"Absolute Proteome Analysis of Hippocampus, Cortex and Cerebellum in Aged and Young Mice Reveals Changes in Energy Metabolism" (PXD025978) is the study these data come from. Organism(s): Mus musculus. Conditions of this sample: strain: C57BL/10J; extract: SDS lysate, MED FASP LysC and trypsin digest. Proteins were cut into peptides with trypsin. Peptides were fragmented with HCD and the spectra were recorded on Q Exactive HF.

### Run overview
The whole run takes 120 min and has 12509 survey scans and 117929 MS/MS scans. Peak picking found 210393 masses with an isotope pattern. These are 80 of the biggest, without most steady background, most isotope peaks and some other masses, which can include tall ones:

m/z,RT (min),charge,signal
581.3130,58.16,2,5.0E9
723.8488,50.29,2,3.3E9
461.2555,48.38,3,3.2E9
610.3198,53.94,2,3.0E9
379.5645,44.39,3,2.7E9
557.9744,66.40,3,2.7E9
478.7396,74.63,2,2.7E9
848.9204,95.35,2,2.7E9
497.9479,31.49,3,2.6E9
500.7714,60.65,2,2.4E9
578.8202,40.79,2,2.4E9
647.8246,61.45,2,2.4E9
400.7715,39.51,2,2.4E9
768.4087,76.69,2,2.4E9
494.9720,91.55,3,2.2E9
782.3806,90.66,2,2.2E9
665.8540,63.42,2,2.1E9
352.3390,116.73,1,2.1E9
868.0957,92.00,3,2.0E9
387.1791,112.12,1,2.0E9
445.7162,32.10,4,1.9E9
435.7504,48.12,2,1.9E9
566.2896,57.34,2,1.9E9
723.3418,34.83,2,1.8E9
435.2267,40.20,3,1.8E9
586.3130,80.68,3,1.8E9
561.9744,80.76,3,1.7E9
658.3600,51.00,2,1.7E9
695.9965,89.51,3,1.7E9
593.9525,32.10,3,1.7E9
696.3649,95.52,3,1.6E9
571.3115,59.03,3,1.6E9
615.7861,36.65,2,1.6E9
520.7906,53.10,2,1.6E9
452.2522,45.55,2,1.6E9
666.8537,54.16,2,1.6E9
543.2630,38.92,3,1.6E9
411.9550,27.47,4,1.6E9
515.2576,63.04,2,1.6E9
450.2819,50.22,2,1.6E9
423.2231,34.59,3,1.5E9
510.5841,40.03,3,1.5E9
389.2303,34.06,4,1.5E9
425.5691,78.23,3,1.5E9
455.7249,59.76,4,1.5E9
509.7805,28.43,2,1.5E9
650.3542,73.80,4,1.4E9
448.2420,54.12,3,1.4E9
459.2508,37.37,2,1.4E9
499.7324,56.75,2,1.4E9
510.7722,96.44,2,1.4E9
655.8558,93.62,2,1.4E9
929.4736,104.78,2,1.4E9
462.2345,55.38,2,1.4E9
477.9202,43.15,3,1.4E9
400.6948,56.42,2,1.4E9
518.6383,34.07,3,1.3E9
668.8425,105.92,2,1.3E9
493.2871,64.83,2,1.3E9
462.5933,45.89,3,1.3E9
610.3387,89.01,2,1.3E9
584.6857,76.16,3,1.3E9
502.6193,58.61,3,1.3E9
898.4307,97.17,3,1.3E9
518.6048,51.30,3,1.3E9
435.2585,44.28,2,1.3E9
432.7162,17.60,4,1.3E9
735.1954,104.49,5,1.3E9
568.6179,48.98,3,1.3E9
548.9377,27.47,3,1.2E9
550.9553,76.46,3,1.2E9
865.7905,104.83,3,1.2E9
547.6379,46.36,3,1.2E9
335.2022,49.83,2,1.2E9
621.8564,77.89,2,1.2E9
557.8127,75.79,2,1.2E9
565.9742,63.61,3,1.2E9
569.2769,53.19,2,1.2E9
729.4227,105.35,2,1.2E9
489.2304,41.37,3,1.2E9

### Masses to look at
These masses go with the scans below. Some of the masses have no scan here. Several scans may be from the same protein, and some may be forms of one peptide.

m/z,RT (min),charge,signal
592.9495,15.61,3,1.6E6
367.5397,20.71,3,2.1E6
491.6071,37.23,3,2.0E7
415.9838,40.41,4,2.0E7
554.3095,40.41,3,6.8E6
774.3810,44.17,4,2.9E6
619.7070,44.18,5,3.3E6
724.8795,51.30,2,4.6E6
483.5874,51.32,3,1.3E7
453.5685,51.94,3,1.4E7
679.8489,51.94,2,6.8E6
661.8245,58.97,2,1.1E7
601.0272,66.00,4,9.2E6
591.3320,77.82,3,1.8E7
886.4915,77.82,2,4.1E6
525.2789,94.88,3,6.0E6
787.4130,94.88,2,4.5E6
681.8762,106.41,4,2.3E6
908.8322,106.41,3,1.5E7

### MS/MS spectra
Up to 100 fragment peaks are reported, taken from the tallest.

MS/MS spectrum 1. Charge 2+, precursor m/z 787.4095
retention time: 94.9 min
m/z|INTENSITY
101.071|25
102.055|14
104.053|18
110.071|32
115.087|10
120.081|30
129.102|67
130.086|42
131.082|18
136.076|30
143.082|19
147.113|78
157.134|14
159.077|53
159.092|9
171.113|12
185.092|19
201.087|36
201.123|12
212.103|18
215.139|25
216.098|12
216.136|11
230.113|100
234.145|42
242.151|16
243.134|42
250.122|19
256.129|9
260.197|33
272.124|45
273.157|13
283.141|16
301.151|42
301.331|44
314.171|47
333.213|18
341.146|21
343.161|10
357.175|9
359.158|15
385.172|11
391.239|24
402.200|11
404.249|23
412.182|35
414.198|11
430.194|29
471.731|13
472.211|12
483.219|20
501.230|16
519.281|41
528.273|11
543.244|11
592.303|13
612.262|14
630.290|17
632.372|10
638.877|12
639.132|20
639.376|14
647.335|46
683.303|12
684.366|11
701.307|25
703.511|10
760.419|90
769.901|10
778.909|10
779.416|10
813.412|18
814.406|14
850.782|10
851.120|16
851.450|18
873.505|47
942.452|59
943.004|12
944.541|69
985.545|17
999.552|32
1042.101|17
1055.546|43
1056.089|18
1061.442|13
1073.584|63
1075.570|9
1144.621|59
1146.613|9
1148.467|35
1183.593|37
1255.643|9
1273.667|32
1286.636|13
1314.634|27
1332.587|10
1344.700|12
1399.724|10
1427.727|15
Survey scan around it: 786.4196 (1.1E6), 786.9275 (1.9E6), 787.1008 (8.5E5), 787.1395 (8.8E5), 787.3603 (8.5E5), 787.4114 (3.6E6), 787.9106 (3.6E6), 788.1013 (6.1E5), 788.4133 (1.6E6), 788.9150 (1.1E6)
Peptide call: SAAAEAEAILQDAVSK
Assignment confidence: 99%
Protein: Huntingtin-interacting protein 1-related protein (Hip1r, Q9JKY5)
Labelled peaks: 101.071 (Q immonium); 102.055 (E immonium); 115.087 (internal AA-28); 129.102 (y1-18); 130.086 (y1-17); 131.082 (a2); 143.082 (internal AA); 147.113 (y1); 159.077 (b2); 171.113 (internal AV); 201.087 (internal AE); 212.103 (b3-18); 216.136 (y2-18); 230.113 (b3); 234.145 (y2); 242.151 (internal LQ); 272.124 (internal AAE); 273.157 (a4); 283.141 (b4-18); 301.151 (b4); 314.171 (internal EAI); 333.213 (y3); 343.161 (internal AAAE); 357.175 (internal LQD); 402.200 (a5); 404.249 (y4); 412.182 (b5-18); 414.198 (internal QDAV); 430.194 (b5); 483.219 (b6-18); 501.230 (b6); 519.281 (y5); 612.262 (b7-18); 647.335 (y6); 683.303 (b8-18); 701.307 (b8); 760.419 (y7); 873.505 (y8); 944.541 (y9); 1055.546 (b11); 1073.584 (y10); 1144.621 (y11); 1255.643 (y12-18); 1273.667 (y12); 1344.700 (y13)

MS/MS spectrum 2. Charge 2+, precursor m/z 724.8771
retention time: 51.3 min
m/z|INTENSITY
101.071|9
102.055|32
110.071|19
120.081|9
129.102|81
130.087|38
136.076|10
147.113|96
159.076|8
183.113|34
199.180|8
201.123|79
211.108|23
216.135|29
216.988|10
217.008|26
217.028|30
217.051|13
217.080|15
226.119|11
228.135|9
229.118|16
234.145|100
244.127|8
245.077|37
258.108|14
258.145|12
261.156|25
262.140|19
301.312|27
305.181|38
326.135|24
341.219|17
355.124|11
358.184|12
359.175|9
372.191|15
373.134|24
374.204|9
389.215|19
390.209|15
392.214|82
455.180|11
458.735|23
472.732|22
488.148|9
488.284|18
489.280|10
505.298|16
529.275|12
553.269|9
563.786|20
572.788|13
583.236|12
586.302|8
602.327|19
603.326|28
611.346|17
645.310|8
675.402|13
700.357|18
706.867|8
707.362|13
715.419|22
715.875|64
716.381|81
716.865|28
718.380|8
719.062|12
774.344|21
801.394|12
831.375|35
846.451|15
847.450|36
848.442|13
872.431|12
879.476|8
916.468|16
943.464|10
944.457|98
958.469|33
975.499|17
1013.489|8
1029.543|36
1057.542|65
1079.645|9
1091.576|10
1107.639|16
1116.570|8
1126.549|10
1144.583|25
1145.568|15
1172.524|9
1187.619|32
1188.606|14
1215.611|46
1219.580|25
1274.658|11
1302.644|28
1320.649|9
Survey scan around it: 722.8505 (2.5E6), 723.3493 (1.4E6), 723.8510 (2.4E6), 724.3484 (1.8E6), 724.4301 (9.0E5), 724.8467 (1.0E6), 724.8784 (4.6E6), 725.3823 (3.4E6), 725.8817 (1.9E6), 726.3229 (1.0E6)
Peptide call: NSRWTEGLISASK
Assignment confidence: 99%
Protein: Huntingtin-interacting protein 1-related protein (Hip1r, Q9JKY5) (or a close relative)
Labelled peaks: 102.055 (E immonium); 129.102 (y1-18); 130.087 (y1-17); 147.113 (y1); 216.135 (y2-18); 234.145 (y2); 305.181 (y3); 358.184 (b3); 374.204 (y4-18); 392.214 (y4); 472.732 (b8(2+)); 505.298 (y5); 529.275 (b9(2+)); 563.786 (b10-18(2+)); 572.788 (b10(2+)); 645.310 (b5); 675.402 (y7); 715.875 (prec-18(2+)); 716.381 (prec-18(2+) isotope); 831.375 (b7); 916.468 (a8); 944.457 (b8); 1029.543 (a9); 1057.542 (b9); 1091.576 (y10); 1144.583 (b10); 1187.619 (a11); 1215.611 (b11); 1302.644 (b12)
Looks chimeric with: EVDEQMLNVQNK, 2+, precursor 723.85. Ions: 229.118 (b2); 261.156 (y2); 389.215 (y3); 488.284 (y4); 602.327 (y5); 846.451 (y7)

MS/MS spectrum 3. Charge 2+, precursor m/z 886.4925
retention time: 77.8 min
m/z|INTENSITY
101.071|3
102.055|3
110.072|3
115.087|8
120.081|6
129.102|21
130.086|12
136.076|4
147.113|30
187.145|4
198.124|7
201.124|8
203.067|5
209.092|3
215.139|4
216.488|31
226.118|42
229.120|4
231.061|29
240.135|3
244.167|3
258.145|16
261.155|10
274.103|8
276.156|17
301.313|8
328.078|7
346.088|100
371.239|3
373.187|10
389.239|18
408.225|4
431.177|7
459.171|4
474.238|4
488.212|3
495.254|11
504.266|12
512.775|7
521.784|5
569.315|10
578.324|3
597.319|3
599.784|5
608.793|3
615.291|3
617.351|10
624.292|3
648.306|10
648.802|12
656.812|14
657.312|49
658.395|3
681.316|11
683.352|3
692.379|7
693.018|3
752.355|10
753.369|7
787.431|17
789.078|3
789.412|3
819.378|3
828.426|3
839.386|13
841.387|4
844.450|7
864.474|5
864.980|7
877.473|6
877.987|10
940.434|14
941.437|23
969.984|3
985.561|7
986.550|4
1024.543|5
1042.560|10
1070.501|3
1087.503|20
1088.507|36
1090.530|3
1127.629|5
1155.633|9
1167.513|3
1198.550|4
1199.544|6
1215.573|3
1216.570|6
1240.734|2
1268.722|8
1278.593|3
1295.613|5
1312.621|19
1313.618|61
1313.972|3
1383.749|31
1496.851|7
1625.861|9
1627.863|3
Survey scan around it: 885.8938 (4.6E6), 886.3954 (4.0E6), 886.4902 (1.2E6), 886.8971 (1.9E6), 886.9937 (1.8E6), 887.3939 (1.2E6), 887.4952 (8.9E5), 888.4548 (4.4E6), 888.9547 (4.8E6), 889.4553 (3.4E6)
Peptide call: TLRSSLEGPTILDIEK
Assignment confidence: 99%
Protein: Cytoplasmic FMR1-interacting protein 1 (Cyfip1, Q7TMB8)
Labelled peaks: 102.055 (E immonium); 129.102 (y1-18); 130.086 (y1-17); 147.113 (y1); 187.145 (a2); 215.139 (b2); 258.145 (y2-18); 276.156 (y2); 371.239 (b3); 389.239 (y3); 504.266 (y4); 512.775 (b10-18(2+)); 521.784 (b10(2+)); 569.315 (b11-18(2+)); 578.324 (b11(2+)); 617.351 (y5); 658.395 (b6); 692.379 (b13(2+)); 787.431 (b7); 844.450 (b8); 877.987 (prec-17(2+)); 985.561 (y9); 1024.543 (b10-18); 1042.560 (b10); 1155.633 (b11); 1240.734 (a12); 1268.722 (b12); 1383.749 (b13); 1496.851 (b14); 1625.861 (b15)
Looks chimeric with: DDDLPQFTSAGESFNK, 2+, precursor 885.89. Ions: 231.061 (b2); 261.155 (y2); 346.088 (b3); 408.225 (y3); 459.171 (b4); 495.254 (y4); 681.316 (y6); 752.355 (y7); 839.386 (y8); 940.434 (y9); 1087.503 (y10); 1215.573 (y11); 1312.621 (y12)

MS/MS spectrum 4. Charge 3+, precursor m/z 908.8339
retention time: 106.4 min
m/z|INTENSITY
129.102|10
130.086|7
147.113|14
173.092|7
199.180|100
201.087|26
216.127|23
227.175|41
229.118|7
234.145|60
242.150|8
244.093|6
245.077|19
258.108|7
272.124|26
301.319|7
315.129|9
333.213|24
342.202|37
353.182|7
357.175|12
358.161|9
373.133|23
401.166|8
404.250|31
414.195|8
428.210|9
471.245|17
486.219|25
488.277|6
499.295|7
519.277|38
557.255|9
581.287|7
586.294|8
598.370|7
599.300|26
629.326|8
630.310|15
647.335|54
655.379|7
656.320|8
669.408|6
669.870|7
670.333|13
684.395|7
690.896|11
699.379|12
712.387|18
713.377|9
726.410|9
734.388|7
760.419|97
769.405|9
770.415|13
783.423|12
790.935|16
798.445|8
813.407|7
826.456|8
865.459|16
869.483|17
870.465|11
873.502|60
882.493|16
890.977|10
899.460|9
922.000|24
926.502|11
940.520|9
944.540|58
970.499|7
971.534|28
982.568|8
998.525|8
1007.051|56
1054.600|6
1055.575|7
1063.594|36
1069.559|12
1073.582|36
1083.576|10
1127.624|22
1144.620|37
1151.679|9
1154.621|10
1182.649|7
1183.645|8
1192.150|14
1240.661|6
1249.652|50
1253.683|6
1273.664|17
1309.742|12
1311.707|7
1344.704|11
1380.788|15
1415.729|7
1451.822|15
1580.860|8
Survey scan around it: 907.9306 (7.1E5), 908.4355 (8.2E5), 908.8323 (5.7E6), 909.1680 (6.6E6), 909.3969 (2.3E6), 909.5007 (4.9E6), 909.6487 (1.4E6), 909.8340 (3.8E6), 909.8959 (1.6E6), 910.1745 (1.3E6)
Against scan 1, this peptide measures about 1150.68 Da heavier. Recurring here: scan 1's y6, y7, y8, y9, y10, y11, y12 and y13. Moved by the same mass: scan 1's b2 to 1309.742 (b12 here), b3 to 1380.788 (b13 here), b4 to 1451.822 (b14 here), b5 to 1580.860 (b15 here).
Peptide call: LLDEQLAVLRSAAAEAEAILQDAVSK
Assignment confidence: 99%
Protein: Huntingtin-interacting protein 1-related protein (Hip1r, Q9JKY5)
Labelled peaks: 129.102 (y1-18); 130.086 (y1-17); 147.113 (y1); 173.092 (internal AE-28); 199.180 (a2); 201.087 (internal AE); 227.175 (b2); 229.118 (internal LD); 234.145 (y2); 242.150 (internal QL); 244.093 (internal QD); 245.077 (internal DE); 258.108 (internal EQ); 272.124 (internal AAE); 315.129 (internal QDA); 333.213 (y3); 342.202 (b3); 357.175 (internal LQD); 358.161 (internal LDE); 373.133 (internal DEQ); 401.166 (internal AEAE); 404.250 (y4); 414.195 (internal QDAV); 471.245 (b4); 486.219 (internal LDEQ); 519.277 (y5); 581.287 (b5-18); 599.300 (b5); 629.326 (y6-18); 630.310 (y6-17); 647.335 (y6); 655.379 (b12(2+)); 684.395 (a6); 690.896 (b13(2+)); 712.387 (b6); 726.410 (b14(2+)); 760.419 (y7); 783.423 (b7); 790.935 (b15(2+)); 826.456 (b16(2+)); 865.459 (y17(2+)); 873.502 (y8); 882.493 (b8); 890.977 (b17(2+)); 922.000 (y18(2+)); 926.502 (b18(2+)); 944.540 (y9); 971.534 (y19(2+)); 1007.051 (y20(2+)); 1055.575 (y10-18); 1063.594 (y21(2+)); 1073.582 (y10); 1127.624 (y22(2+)); 1144.620 (y11); 1151.679 (b10); 1192.150 (y23(2+)); 1240.661 (y24-18(2+)); 1249.652 (y24(2+)); 1273.664 (y12); 1309.742 (b12); 1344.704 (y13); 1380.788 (b13); 1415.729 (y14); 1451.822 (b14); 1580.860 (b15)

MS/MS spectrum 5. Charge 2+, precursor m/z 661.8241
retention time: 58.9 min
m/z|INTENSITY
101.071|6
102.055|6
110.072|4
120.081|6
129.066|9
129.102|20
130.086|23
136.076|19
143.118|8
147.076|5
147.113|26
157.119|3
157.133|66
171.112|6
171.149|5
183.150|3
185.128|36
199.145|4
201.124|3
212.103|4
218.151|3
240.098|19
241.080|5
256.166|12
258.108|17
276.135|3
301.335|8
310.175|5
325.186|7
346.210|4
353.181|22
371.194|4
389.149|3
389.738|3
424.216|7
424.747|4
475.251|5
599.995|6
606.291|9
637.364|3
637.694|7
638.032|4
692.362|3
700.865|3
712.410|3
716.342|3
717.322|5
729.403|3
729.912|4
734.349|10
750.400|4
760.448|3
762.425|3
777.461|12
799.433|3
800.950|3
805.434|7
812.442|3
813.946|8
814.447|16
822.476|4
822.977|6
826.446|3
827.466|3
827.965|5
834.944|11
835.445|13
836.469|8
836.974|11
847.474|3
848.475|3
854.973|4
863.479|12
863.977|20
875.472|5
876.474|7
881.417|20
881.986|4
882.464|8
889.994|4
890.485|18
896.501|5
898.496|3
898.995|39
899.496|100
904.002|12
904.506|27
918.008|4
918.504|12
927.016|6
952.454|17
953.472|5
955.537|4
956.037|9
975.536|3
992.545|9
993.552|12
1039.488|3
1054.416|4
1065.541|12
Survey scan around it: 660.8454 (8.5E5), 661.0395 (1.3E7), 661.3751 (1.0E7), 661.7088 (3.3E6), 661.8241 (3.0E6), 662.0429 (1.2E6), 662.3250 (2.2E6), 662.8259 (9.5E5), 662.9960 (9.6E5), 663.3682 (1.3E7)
Peptide call: EQLAFQMEQAK
Assignment confidence: 99%
Protein: Huntingtin-interacting protein 1-related protein (Hip1r, Q9JKY5)
Labelled peaks: 101.071 (Q immonium); 102.055 (a1); 120.081 (F immonium); 129.102 (y1-18); 130.086 (y1-17); 147.113 (y1); 201.124 (y2-17); 218.151 (y2); 240.098 (b2-18); 241.080 (b2-17); 258.108 (b2); 346.210 (y3); 353.181 (b3-18); 371.194 (b3); 389.149 (internal QME); 424.216 (b4-18); 475.251 (y4); 606.291 (y5); 716.342 (y6-18); 717.322 (y6-17); 734.349 (y6); 881.417 (y7); 952.454 (y8); 1065.541 (y9)

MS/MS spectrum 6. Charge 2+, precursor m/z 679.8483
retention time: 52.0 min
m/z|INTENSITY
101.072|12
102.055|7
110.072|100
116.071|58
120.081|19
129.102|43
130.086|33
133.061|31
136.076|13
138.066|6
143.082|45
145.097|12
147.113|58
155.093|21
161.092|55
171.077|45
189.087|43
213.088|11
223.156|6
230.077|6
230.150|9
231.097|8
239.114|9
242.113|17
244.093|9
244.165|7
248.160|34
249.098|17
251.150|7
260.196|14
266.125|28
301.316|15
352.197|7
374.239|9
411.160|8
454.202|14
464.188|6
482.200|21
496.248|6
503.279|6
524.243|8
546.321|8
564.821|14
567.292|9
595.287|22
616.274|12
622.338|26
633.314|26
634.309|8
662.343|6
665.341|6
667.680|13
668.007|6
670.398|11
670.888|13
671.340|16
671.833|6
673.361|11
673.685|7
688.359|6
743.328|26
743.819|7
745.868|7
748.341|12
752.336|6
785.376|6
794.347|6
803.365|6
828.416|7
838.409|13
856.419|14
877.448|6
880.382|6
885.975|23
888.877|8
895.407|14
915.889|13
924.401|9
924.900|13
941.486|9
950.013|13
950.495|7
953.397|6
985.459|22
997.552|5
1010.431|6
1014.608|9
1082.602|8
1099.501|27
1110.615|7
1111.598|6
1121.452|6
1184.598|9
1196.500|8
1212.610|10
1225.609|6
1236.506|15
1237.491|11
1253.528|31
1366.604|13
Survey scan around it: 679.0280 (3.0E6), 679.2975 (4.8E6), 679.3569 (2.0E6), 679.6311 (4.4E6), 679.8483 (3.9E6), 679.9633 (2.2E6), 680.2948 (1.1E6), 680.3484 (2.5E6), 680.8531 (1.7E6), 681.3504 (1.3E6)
Peptide call: DDRDLQIENLK
Assignment confidence: 99%
Protein: Huntingtin-interacting protein 1-related protein (Hip1r, Q9JKY5)
Labelled peaks: 101.072 (Q immonium); 102.055 (E immonium); 129.102 (y1-18); 130.086 (y1-17); 147.113 (y1); 260.196 (y2); 374.239 (y3); 503.279 (y4); 564.821 (y9(2+)); 622.338 (y10(2+)); 671.340 (prec-17(2+)); 743.328 (b6); 828.416 (a7); 838.409 (b7-18); 856.419 (b7); 985.459 (b8); 1099.501 (b9); 1110.615 (y9-18); 1111.598 (y9-17)

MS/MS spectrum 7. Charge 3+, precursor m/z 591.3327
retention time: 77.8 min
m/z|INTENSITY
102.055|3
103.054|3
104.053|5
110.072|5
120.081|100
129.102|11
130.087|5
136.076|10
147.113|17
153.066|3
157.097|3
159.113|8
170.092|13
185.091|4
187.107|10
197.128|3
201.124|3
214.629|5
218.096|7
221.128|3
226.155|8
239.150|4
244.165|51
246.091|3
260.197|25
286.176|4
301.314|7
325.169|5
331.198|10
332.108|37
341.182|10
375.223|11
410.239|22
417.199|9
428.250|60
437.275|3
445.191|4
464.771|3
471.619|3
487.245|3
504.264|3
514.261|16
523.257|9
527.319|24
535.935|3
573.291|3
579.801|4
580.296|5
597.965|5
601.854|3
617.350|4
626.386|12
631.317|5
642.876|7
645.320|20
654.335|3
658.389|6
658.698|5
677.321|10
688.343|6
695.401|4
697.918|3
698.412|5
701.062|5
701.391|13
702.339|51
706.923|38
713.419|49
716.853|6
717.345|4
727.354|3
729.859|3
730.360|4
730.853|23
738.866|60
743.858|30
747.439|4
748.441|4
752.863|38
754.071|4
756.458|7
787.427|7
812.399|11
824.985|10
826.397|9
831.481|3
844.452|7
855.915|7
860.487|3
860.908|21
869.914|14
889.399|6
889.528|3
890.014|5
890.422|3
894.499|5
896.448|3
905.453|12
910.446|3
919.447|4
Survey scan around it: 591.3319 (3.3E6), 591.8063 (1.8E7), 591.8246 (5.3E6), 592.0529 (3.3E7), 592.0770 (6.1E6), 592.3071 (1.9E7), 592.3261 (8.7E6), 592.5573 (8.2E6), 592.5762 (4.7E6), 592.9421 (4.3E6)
Same neutral mass as scan 3, at another charge and at about the same time. The peaks in common include scan 3's b6, b7, b8, y1, y4 and y5.
Peptide call: TLRSSLEGPTILDIEK
Assignment confidence: 90%
Protein: Cytoplasmic FMR1-interacting protein 1 (Cyfip1, Q7TMB8)
Labelled peaks: 102.055 (E immonium); 129.102 (y1-18); 130.087 (y1-17); 147.113 (y1); 197.128 (b2-18); 221.128 (b4-17(2+)); 464.771 (y8(2+)); 487.245 (y4-17); 504.264 (y4); 617.350 (y5); 658.389 (b6); 787.427 (b7); 831.481 (y7); 844.452 (b8)

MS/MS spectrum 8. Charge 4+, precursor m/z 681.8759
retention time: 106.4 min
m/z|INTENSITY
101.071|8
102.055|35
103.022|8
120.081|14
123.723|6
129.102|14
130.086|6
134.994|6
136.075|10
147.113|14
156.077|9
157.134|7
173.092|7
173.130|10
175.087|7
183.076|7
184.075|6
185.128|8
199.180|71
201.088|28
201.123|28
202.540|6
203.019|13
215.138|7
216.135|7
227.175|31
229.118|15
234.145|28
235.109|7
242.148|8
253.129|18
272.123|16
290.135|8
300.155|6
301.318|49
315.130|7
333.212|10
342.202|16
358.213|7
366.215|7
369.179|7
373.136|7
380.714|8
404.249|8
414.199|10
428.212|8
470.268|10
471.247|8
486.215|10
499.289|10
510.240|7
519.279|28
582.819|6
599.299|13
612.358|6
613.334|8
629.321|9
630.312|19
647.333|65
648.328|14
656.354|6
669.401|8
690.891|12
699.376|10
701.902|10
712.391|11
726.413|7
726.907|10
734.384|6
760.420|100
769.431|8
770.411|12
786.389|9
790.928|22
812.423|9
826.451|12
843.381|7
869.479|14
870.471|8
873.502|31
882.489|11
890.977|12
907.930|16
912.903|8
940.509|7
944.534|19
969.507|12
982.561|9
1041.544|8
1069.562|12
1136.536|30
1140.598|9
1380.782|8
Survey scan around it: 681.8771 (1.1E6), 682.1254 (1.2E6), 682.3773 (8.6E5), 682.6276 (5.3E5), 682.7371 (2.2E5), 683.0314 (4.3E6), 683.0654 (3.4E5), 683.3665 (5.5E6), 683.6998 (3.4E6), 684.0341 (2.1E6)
Same neutral mass as scan 4, in a different charge state and at about the same time. Shared peaks include that scan's y2, y3, y4, y5, y6, y7, y8 and y9.
Peptide call: LLDEQLAVLRSAAAEAEAILQDAVSK
Assignment confidence: 99%
Protein: Huntingtin-interacting protein 1-related protein (Hip1r, Q9JKY5)
Labelled peaks: 101.071 (Q immonium); 102.055 (E immonium); 129.102 (y1-18); 130.086 (y1-17); 147.113 (y1); 157.134 (internal LA-28); 173.092 (internal AE-28); 183.076 (internal AE-18); 185.128 (internal LA); 199.180 (a2); 201.088 (internal AE); 201.123 (internal LD-28); 216.135 (y2-18); 227.175 (b2); 229.118 (internal LD); 234.145 (y2); 242.148 (internal QL); 272.123 (internal AAE); 315.130 (internal QDA); 333.212 (y3); 342.202 (b3); 373.136 (internal DEQ); 380.714 (y7(2+)); 404.249 (y4); 414.199 (internal QDAV); 428.212 (internal LQDA); 471.247 (b4); 486.215 (internal LDEQ); 519.279 (y5); 599.299 (b5); 629.321 (y6-18); 630.312 (y6-17); 647.333 (y6); 690.891 (b13(2+)); 699.376 (y14-18(2+)); 712.391 (b6); 726.413 (b14(2+)); 760.420 (y7); 790.928 (b15(2+)); 826.451 (b16(2+)); 873.502 (y8); 882.489 (b8); 890.977 (b17(2+)); 944.534 (y9); 1380.782 (b13)

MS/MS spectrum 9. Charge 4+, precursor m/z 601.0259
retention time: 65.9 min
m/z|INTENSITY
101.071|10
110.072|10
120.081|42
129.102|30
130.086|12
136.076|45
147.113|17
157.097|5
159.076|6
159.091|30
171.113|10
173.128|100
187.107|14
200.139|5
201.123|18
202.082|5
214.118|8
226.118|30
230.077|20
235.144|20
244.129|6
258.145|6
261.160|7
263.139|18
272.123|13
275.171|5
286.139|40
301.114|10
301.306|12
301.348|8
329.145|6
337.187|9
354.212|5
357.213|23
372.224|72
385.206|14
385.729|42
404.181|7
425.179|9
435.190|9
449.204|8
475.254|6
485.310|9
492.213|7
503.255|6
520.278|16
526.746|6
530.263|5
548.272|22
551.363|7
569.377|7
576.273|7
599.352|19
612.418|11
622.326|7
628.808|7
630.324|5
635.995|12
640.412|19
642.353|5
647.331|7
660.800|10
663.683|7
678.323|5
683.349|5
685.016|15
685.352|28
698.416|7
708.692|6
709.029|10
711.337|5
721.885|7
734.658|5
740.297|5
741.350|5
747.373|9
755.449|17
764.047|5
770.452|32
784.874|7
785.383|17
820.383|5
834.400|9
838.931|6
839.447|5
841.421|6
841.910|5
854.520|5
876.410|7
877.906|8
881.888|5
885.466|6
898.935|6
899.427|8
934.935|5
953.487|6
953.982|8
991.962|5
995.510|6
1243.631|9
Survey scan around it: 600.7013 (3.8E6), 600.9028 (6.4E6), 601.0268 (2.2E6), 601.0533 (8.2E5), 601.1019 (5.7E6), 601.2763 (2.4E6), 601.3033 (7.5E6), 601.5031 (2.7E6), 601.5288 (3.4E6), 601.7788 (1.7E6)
Peptide call: TVCDWETGHEPFNDPALRGEK
Assignment confidence: 90%
Protein: Cytoplasmic FMR1-interacting protein 1 (Cyfip1, Q7TMB8)
Labelled peaks: 110.072 (H immonium); 120.081 (F immonium); 129.102 (y1-18); 130.086 (y1-17); 147.113 (y1); 159.091 (W immonium); 173.128 (a2); 201.123 (b2); 258.145 (y2-18); 385.729 (y7(2+)); 425.179 (internal ETGH); 622.326 (y11(2+)); 678.323 (y12-17(2+)); 770.452 (y7); 834.400 (y15(2+)); 885.466 (y8); 898.935 (y16(2+)); 991.962 (y17(2+)); 1243.631 (y11)
Looks chimeric with: LGDVYVNDAFGTAHRAHSSM[+15.9949]VGVNLPQK, 5+, precursor 600.70. Ions: 171.113 (b2); 275.171 (y2); 286.139 (b3); 372.224 (y3); 385.206 (b4); 485.310 (y4); 548.272 (b5); 599.352 (y5); 698.416 (y6); 876.410 (b8)

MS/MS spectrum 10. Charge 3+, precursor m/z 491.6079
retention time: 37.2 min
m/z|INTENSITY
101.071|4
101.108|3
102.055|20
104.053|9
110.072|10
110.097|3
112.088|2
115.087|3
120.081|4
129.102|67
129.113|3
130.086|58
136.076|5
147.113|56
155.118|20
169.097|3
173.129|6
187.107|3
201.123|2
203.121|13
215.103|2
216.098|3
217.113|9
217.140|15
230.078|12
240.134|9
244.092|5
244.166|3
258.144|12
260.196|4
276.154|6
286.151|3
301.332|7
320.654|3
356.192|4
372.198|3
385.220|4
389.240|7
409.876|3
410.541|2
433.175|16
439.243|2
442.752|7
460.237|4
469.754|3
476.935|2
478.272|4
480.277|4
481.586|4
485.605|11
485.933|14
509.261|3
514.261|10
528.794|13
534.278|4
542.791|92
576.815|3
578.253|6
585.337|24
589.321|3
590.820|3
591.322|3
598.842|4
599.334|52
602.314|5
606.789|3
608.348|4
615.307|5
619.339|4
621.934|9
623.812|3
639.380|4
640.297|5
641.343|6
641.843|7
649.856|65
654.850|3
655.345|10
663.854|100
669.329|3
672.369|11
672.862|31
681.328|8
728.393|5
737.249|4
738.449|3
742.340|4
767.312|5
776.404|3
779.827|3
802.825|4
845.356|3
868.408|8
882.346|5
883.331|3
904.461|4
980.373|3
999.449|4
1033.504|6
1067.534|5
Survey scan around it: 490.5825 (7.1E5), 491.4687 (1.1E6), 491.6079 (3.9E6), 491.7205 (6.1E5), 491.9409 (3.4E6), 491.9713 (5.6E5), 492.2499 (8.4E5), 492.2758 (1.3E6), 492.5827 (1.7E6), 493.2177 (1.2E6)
Peptide call: REVETLRAELEK
Assignment confidence: 99%
Protein: Huntingtin-interacting protein 1-related protein (Hip1r, Q9JKY5)
Labelled peaks: 101.108 (K immonium); 102.055 (E immonium); 112.088 (R-17 immonium); 129.102 (y1-18); 129.113 (a1); 130.086 (y1-17); 147.113 (y1); 258.144 (y2-18); 276.154 (y2); 286.151 (b2); 356.192 (b6-17(2+)); 385.220 (b3); 389.240 (y3); 442.752 (b7(2+)); 469.754 (b8-17(2+)); 478.272 (b8(2+)); 480.277 (y8(2+)); 485.605 (prec-18(3+)); 485.933 (prec-17(3+)); 514.261 (b4); 534.278 (b9-17(2+)); 542.791 (b9(2+)); 585.337 (y10-18(2+)); 589.321 (y5); 590.820 (b10-17(2+)); 591.322 (b10-17(2+) isotope); 599.334 (b10(2+)); 615.307 (b5); 649.856 (y11-18(2+)); 654.850 (b11-18(2+)); 655.345 (b11-17(2+)); 663.854 (b11(2+)); 728.393 (b6); 1067.534 (b9-17)

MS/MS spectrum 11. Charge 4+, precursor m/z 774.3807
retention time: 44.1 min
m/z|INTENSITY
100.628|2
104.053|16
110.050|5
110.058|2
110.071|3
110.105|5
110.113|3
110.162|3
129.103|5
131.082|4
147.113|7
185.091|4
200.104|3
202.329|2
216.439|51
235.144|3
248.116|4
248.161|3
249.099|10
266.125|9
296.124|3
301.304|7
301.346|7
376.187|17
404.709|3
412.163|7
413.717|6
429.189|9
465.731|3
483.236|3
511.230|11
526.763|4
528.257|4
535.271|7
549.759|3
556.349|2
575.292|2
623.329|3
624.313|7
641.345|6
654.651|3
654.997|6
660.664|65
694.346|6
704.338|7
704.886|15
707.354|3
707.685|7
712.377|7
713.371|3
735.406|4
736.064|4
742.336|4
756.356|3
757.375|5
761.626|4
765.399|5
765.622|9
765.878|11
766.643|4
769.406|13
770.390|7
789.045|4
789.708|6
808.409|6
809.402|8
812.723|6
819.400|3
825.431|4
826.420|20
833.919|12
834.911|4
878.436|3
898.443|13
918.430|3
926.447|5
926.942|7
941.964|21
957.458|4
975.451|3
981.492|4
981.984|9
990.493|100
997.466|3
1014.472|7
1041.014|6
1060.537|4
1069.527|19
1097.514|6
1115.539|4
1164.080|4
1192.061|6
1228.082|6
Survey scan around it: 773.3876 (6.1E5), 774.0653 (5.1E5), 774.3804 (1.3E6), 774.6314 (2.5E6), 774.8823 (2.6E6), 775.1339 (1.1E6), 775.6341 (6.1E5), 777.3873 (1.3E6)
Peptide call: QHYVLAGGMGTPSEEEPSRPSPAPRSGATK
Assignment confidence: 99%
Protein: Huntingtin-interacting protein 1-related protein (Hip1r, Q9JKY5)
Labelled peaks: 104.053 (M immonium); 110.071 (H immonium); 129.103 (y1-18); 147.113 (y1); 185.091 (internal PS); 248.116 (b2-18); 248.161 (y2); 249.099 (b2-17); 266.125 (b2); 404.709 (b8-18(2+)); 412.163 (b3-17); 413.717 (b8(2+)); 429.189 (b3); 511.230 (b4-17); 528.257 (b4); 549.759 (b11-17(2+)); 623.329 (b5-18); 624.313 (b5-17); 641.345 (b5); 660.664 (y19(3+)); 694.346 (y20(3+)); 704.886 (y14(2+)); 712.377 (b6); 769.406 (b7); 808.409 (b8-18); 809.402 (b8-17); 826.420 (b8); 833.919 (y16(2+)); 898.443 (y17(2+)); 941.964 (y18(2+)); 957.458 (b9); 981.492 (y19-18(2+)); 981.984 (y19-17(2+)); 990.493 (y19(2+)); 997.466 (b10-17); 1014.472 (b10); 1041.014 (y20(2+)); 1060.537 (y21-18(2+)); 1069.527 (y21(2+)); 1097.514 (b11-18); 1115.539 (b11); 1192.061 (y24(2+))

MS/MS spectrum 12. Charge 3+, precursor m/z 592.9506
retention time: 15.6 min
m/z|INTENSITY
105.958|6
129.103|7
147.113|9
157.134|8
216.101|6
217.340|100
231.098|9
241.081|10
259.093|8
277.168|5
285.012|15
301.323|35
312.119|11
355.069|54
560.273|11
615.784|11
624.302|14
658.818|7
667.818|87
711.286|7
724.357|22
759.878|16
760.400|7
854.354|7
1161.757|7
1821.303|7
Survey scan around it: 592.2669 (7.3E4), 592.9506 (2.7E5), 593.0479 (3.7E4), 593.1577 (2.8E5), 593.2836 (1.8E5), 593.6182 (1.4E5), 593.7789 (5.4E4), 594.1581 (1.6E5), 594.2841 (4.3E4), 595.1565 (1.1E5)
Peptide call: EEALSQEQQRSSQEK
Assignment confidence: 90%
Protein: Huntingtin-interacting protein 1-related protein (Hip1r, Q9JKY5)
Labelled peaks: 129.103 (y1-18); 147.113 (y1); 231.098 (a2); 241.081 (b2-18); 259.093 (b2); 312.119 (b3-18); 560.273 (y9(2+)); 615.784 (y10-17(2+)); 624.302 (y10(2+)); 658.818 (y11-18(2+)); 667.818 (y11(2+)); 724.357 (y12(2+)); 759.878 (y13(2+))

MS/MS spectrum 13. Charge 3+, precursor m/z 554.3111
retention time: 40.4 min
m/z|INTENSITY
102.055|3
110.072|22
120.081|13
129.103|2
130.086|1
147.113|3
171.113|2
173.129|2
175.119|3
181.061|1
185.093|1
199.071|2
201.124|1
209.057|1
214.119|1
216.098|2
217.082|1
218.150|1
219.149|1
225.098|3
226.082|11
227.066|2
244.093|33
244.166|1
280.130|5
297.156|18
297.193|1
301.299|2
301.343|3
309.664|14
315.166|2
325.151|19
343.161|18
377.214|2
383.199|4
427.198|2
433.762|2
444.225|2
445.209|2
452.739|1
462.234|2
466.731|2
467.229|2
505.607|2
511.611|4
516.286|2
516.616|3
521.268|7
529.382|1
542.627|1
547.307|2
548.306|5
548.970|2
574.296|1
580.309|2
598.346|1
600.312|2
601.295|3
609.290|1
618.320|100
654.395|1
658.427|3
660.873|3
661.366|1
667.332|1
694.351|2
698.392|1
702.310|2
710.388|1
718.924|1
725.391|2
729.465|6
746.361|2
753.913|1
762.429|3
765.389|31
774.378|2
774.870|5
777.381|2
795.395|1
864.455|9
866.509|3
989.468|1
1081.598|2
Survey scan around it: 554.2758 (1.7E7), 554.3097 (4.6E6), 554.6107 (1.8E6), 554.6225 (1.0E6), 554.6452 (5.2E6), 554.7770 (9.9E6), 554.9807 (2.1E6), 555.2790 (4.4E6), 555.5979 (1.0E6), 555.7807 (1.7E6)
Peptide call: HSELINTHAELLRK
Assignment confidence: 99%
Protein: Huntingtin-interacting protein 1-related protein (Hip1r, Q9JKY5)
Labelled peaks: 102.055 (E immonium); 110.072 (H immonium); 129.103 (y1-18); 130.086 (y1-17); 147.113 (y1); 225.098 (b2); 433.762 (y7(2+)); 466.731 (b8(2+)); 467.229 (b4); 529.382 (y4); 548.306 (prec-18(3+)); 580.309 (b5); 654.395 (y11(2+)); 658.427 (y5); 694.351 (b6); 710.388 (y12-17(2+)); 718.924 (y12(2+)); 729.465 (y6); 753.913 (y13-17(2+)); 762.429 (y13(2+)); 777.381 (b7-18); 795.395 (b7); 866.509 (y7); 1081.598 (y9)

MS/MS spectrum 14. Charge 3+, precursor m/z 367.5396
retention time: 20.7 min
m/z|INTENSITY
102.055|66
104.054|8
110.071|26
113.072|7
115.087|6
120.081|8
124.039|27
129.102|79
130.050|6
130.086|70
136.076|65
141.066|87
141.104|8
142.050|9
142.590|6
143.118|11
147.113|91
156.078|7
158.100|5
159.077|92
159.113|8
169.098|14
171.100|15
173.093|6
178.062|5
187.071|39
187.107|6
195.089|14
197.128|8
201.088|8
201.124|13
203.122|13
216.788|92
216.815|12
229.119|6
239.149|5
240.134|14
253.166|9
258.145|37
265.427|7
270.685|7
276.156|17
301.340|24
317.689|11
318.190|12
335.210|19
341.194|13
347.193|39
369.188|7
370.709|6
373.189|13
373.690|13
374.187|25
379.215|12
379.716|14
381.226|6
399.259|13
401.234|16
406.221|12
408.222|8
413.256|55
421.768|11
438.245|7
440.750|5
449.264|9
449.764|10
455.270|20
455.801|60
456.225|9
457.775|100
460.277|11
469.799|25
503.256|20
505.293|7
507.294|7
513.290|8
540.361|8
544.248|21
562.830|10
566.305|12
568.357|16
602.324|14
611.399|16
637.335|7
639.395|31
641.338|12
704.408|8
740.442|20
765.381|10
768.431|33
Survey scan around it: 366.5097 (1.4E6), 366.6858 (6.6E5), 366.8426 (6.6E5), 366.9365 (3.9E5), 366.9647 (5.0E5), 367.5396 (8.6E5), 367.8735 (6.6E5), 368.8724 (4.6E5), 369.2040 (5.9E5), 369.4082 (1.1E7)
Peptide call: GELRGQLAEK
Assignment confidence: 99%
Protein: Huntingtin-interacting protein 1-related protein (Hip1r, Q9JKY5)
Labelled peaks: 102.055 (E immonium); 129.102 (y1-18); 130.086 (y1-17); 147.113 (y1); 159.077 (a2); 187.071 (b2); 258.145 (y2-18); 276.156 (y2); 347.193 (y3); 401.234 (y7(2+)); 438.245 (b4-18); 449.264 (y8-17(2+)); 449.764 (y8-17(2+) isotope); 455.270 (internal LRGQ); 457.775 (y8(2+)); 460.277 (y4); 513.290 (y9-18(2+)); 641.338 (b6)

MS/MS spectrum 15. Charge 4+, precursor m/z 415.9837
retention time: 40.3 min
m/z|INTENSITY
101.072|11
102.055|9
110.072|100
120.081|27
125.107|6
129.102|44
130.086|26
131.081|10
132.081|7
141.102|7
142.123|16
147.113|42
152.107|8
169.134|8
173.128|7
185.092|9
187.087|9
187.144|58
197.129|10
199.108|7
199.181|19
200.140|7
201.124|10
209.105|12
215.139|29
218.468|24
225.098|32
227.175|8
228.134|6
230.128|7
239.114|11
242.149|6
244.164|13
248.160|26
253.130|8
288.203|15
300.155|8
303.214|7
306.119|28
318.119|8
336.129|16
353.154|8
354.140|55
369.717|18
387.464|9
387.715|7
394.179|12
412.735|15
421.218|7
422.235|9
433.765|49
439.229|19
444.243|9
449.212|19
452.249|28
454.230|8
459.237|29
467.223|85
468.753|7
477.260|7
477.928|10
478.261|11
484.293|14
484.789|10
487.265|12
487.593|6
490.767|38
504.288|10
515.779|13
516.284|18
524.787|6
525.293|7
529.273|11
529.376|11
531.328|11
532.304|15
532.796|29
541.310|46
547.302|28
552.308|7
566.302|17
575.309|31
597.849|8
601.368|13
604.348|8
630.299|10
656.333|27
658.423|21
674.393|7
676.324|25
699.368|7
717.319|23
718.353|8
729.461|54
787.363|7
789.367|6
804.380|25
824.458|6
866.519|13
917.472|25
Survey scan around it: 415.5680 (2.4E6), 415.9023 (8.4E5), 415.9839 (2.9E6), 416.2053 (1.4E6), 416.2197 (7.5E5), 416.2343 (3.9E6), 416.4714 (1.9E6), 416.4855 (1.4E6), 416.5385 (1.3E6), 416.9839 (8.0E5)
The same neutral mass as scan 13, in a different charge state and at about the same time. Shared peaks include that scan's b2, b4, y1, y4, y5, y6, y7 and y7(2+).
Peptide call: HSELINTHAELLRK
Assignment confidence: 99%
Protein: Huntingtin-interacting protein 1-related protein (Hip1r, Q9JKY5)
Labelled peaks: 102.055 (E immonium); 110.072 (H immonium); 129.102 (y1-18); 130.086 (y1-17); 147.113 (y1); 200.140 (y3-17(2+)); 225.098 (b2); 303.214 (y2); 336.129 (b3-18); 353.154 (internal NTH); 354.140 (b3); 433.765 (y7(2+)); 439.229 (a4); 449.212 (b4-18); 467.223 (b4); 484.293 (y8(2+)); 529.376 (y4); 532.304 (y9-18(2+)); 532.796 (y9-17(2+)); 541.310 (y9(2+)); 597.849 (y10(2+)); 658.423 (y5); 729.461 (y6); 866.519 (y7)

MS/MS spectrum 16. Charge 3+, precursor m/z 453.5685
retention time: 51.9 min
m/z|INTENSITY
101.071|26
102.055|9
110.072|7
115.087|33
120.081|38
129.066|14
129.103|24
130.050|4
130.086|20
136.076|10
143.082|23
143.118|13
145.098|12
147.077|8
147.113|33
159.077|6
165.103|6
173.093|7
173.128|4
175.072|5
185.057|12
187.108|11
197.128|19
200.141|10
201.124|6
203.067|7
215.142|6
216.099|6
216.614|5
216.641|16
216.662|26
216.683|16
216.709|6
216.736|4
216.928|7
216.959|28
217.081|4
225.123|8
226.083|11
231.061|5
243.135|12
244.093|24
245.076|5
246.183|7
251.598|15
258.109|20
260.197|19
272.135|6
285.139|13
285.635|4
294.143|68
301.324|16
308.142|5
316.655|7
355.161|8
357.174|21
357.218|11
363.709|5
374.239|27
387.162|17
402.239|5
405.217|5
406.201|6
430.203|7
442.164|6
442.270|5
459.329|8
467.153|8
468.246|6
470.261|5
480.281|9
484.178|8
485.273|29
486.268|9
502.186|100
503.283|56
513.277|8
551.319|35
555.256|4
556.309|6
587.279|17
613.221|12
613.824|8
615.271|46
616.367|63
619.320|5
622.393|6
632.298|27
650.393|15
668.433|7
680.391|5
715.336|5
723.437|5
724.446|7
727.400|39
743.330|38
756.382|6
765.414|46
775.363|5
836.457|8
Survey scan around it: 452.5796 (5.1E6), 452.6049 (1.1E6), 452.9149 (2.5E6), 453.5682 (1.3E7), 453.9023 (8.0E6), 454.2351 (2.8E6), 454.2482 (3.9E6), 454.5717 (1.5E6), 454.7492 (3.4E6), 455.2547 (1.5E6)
Same neutral mass as scan 6, at another charge and at about the same time. Shared peaks include that scan's b6, y1, y2, y3 and y4.
Peptide call: DDRDLQIENLK
Assignment confidence: 99%
Protein: Huntingtin-interacting protein 1-related protein (Hip1r, Q9JKY5)
Labelled peaks: 101.071 (Q immonium); 102.055 (E immonium); 129.103 (y1-18); 130.086 (y1-17); 147.113 (y1); 203.067 (a2); 231.061 (b2); 251.598 (b4(2+)); 260.197 (y2); 308.142 (b5(2+)); 363.709 (y6-18(2+)); 374.239 (y3); 387.162 (b3); 470.261 (internal DLQI); 484.178 (b4-18); 485.273 (y4-18); 502.186 (b4); 503.283 (y4); 513.277 (internal RDLQ); 556.309 (y9-17(2+)); 587.279 (a5); 613.824 (y10-17(2+)); 615.271 (b5); 616.367 (y5); 715.336 (a6); 727.400 (y6-17); 743.330 (b6)

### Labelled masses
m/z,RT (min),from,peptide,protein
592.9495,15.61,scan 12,EEALSQEQQRSSQEK,Hip1r
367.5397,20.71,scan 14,GELRGQLAEK,Hip1r
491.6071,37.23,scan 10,REVETLRAELEK,Hip1r
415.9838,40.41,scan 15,HSELINTHAELLRK,Hip1r
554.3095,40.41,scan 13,HSELINTHAELLRK,Hip1r
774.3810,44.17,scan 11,QHYVLAGGMGTPSEEEPSRPSPAPRSGATK,Hip1r
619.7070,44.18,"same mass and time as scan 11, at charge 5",QHYVLAGGMGTPSEEEPSRPSPAPRSGATK,Hip1r
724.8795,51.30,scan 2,NSRWTEGLISASK,Hip1r (or a close relative)
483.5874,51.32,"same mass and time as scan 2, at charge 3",NSRWTEGLISASK,Hip1r (or a close relative)
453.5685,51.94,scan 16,DDRDLQIENLK,Hip1r
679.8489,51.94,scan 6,DDRDLQIENLK,Hip1r
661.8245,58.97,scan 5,EQLAFQMEQAK,Hip1r
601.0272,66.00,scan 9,TVCDWETGHEPFNDPALRGEK,Cyfip1
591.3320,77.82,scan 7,TLRSSLEGPTILDIEK,Cyfip1
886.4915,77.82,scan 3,TLRSSLEGPTILDIEK,Cyfip1
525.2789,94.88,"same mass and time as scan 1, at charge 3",SAAAEAEAILQDAVSK,Hip1r
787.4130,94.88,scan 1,SAAAEAEAILQDAVSK,Hip1r
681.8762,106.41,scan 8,LLDEQLAVLRSAAAEAEAILQDAVSK,Hip1r
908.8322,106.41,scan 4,LLDEQLAVLRSAAAEAEAILQDAVSK,Hip1r

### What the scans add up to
- Scans 1, 2, 4, 5, 6, 8, 10, 11, 12, 13, 14, 15 and 16: 10 peptides of Huntingtin-interacting protein 1-related protein (Hip1r, Q9JKY5). These scans cover residues 350-372, 454-467, 490-500, 581-605, 616-641, 865-877 and 1007-1036 of its 1068 residues. 1 of the peptides could also come from a close relative.
- Scans 3, 7 and 9: 2 peptides of Cytoplasmic FMR1-interacting protein 1 (Cyfip1, Q7TMB8). These scans cover residues 517-537 and 579-594 of its 1253 residues.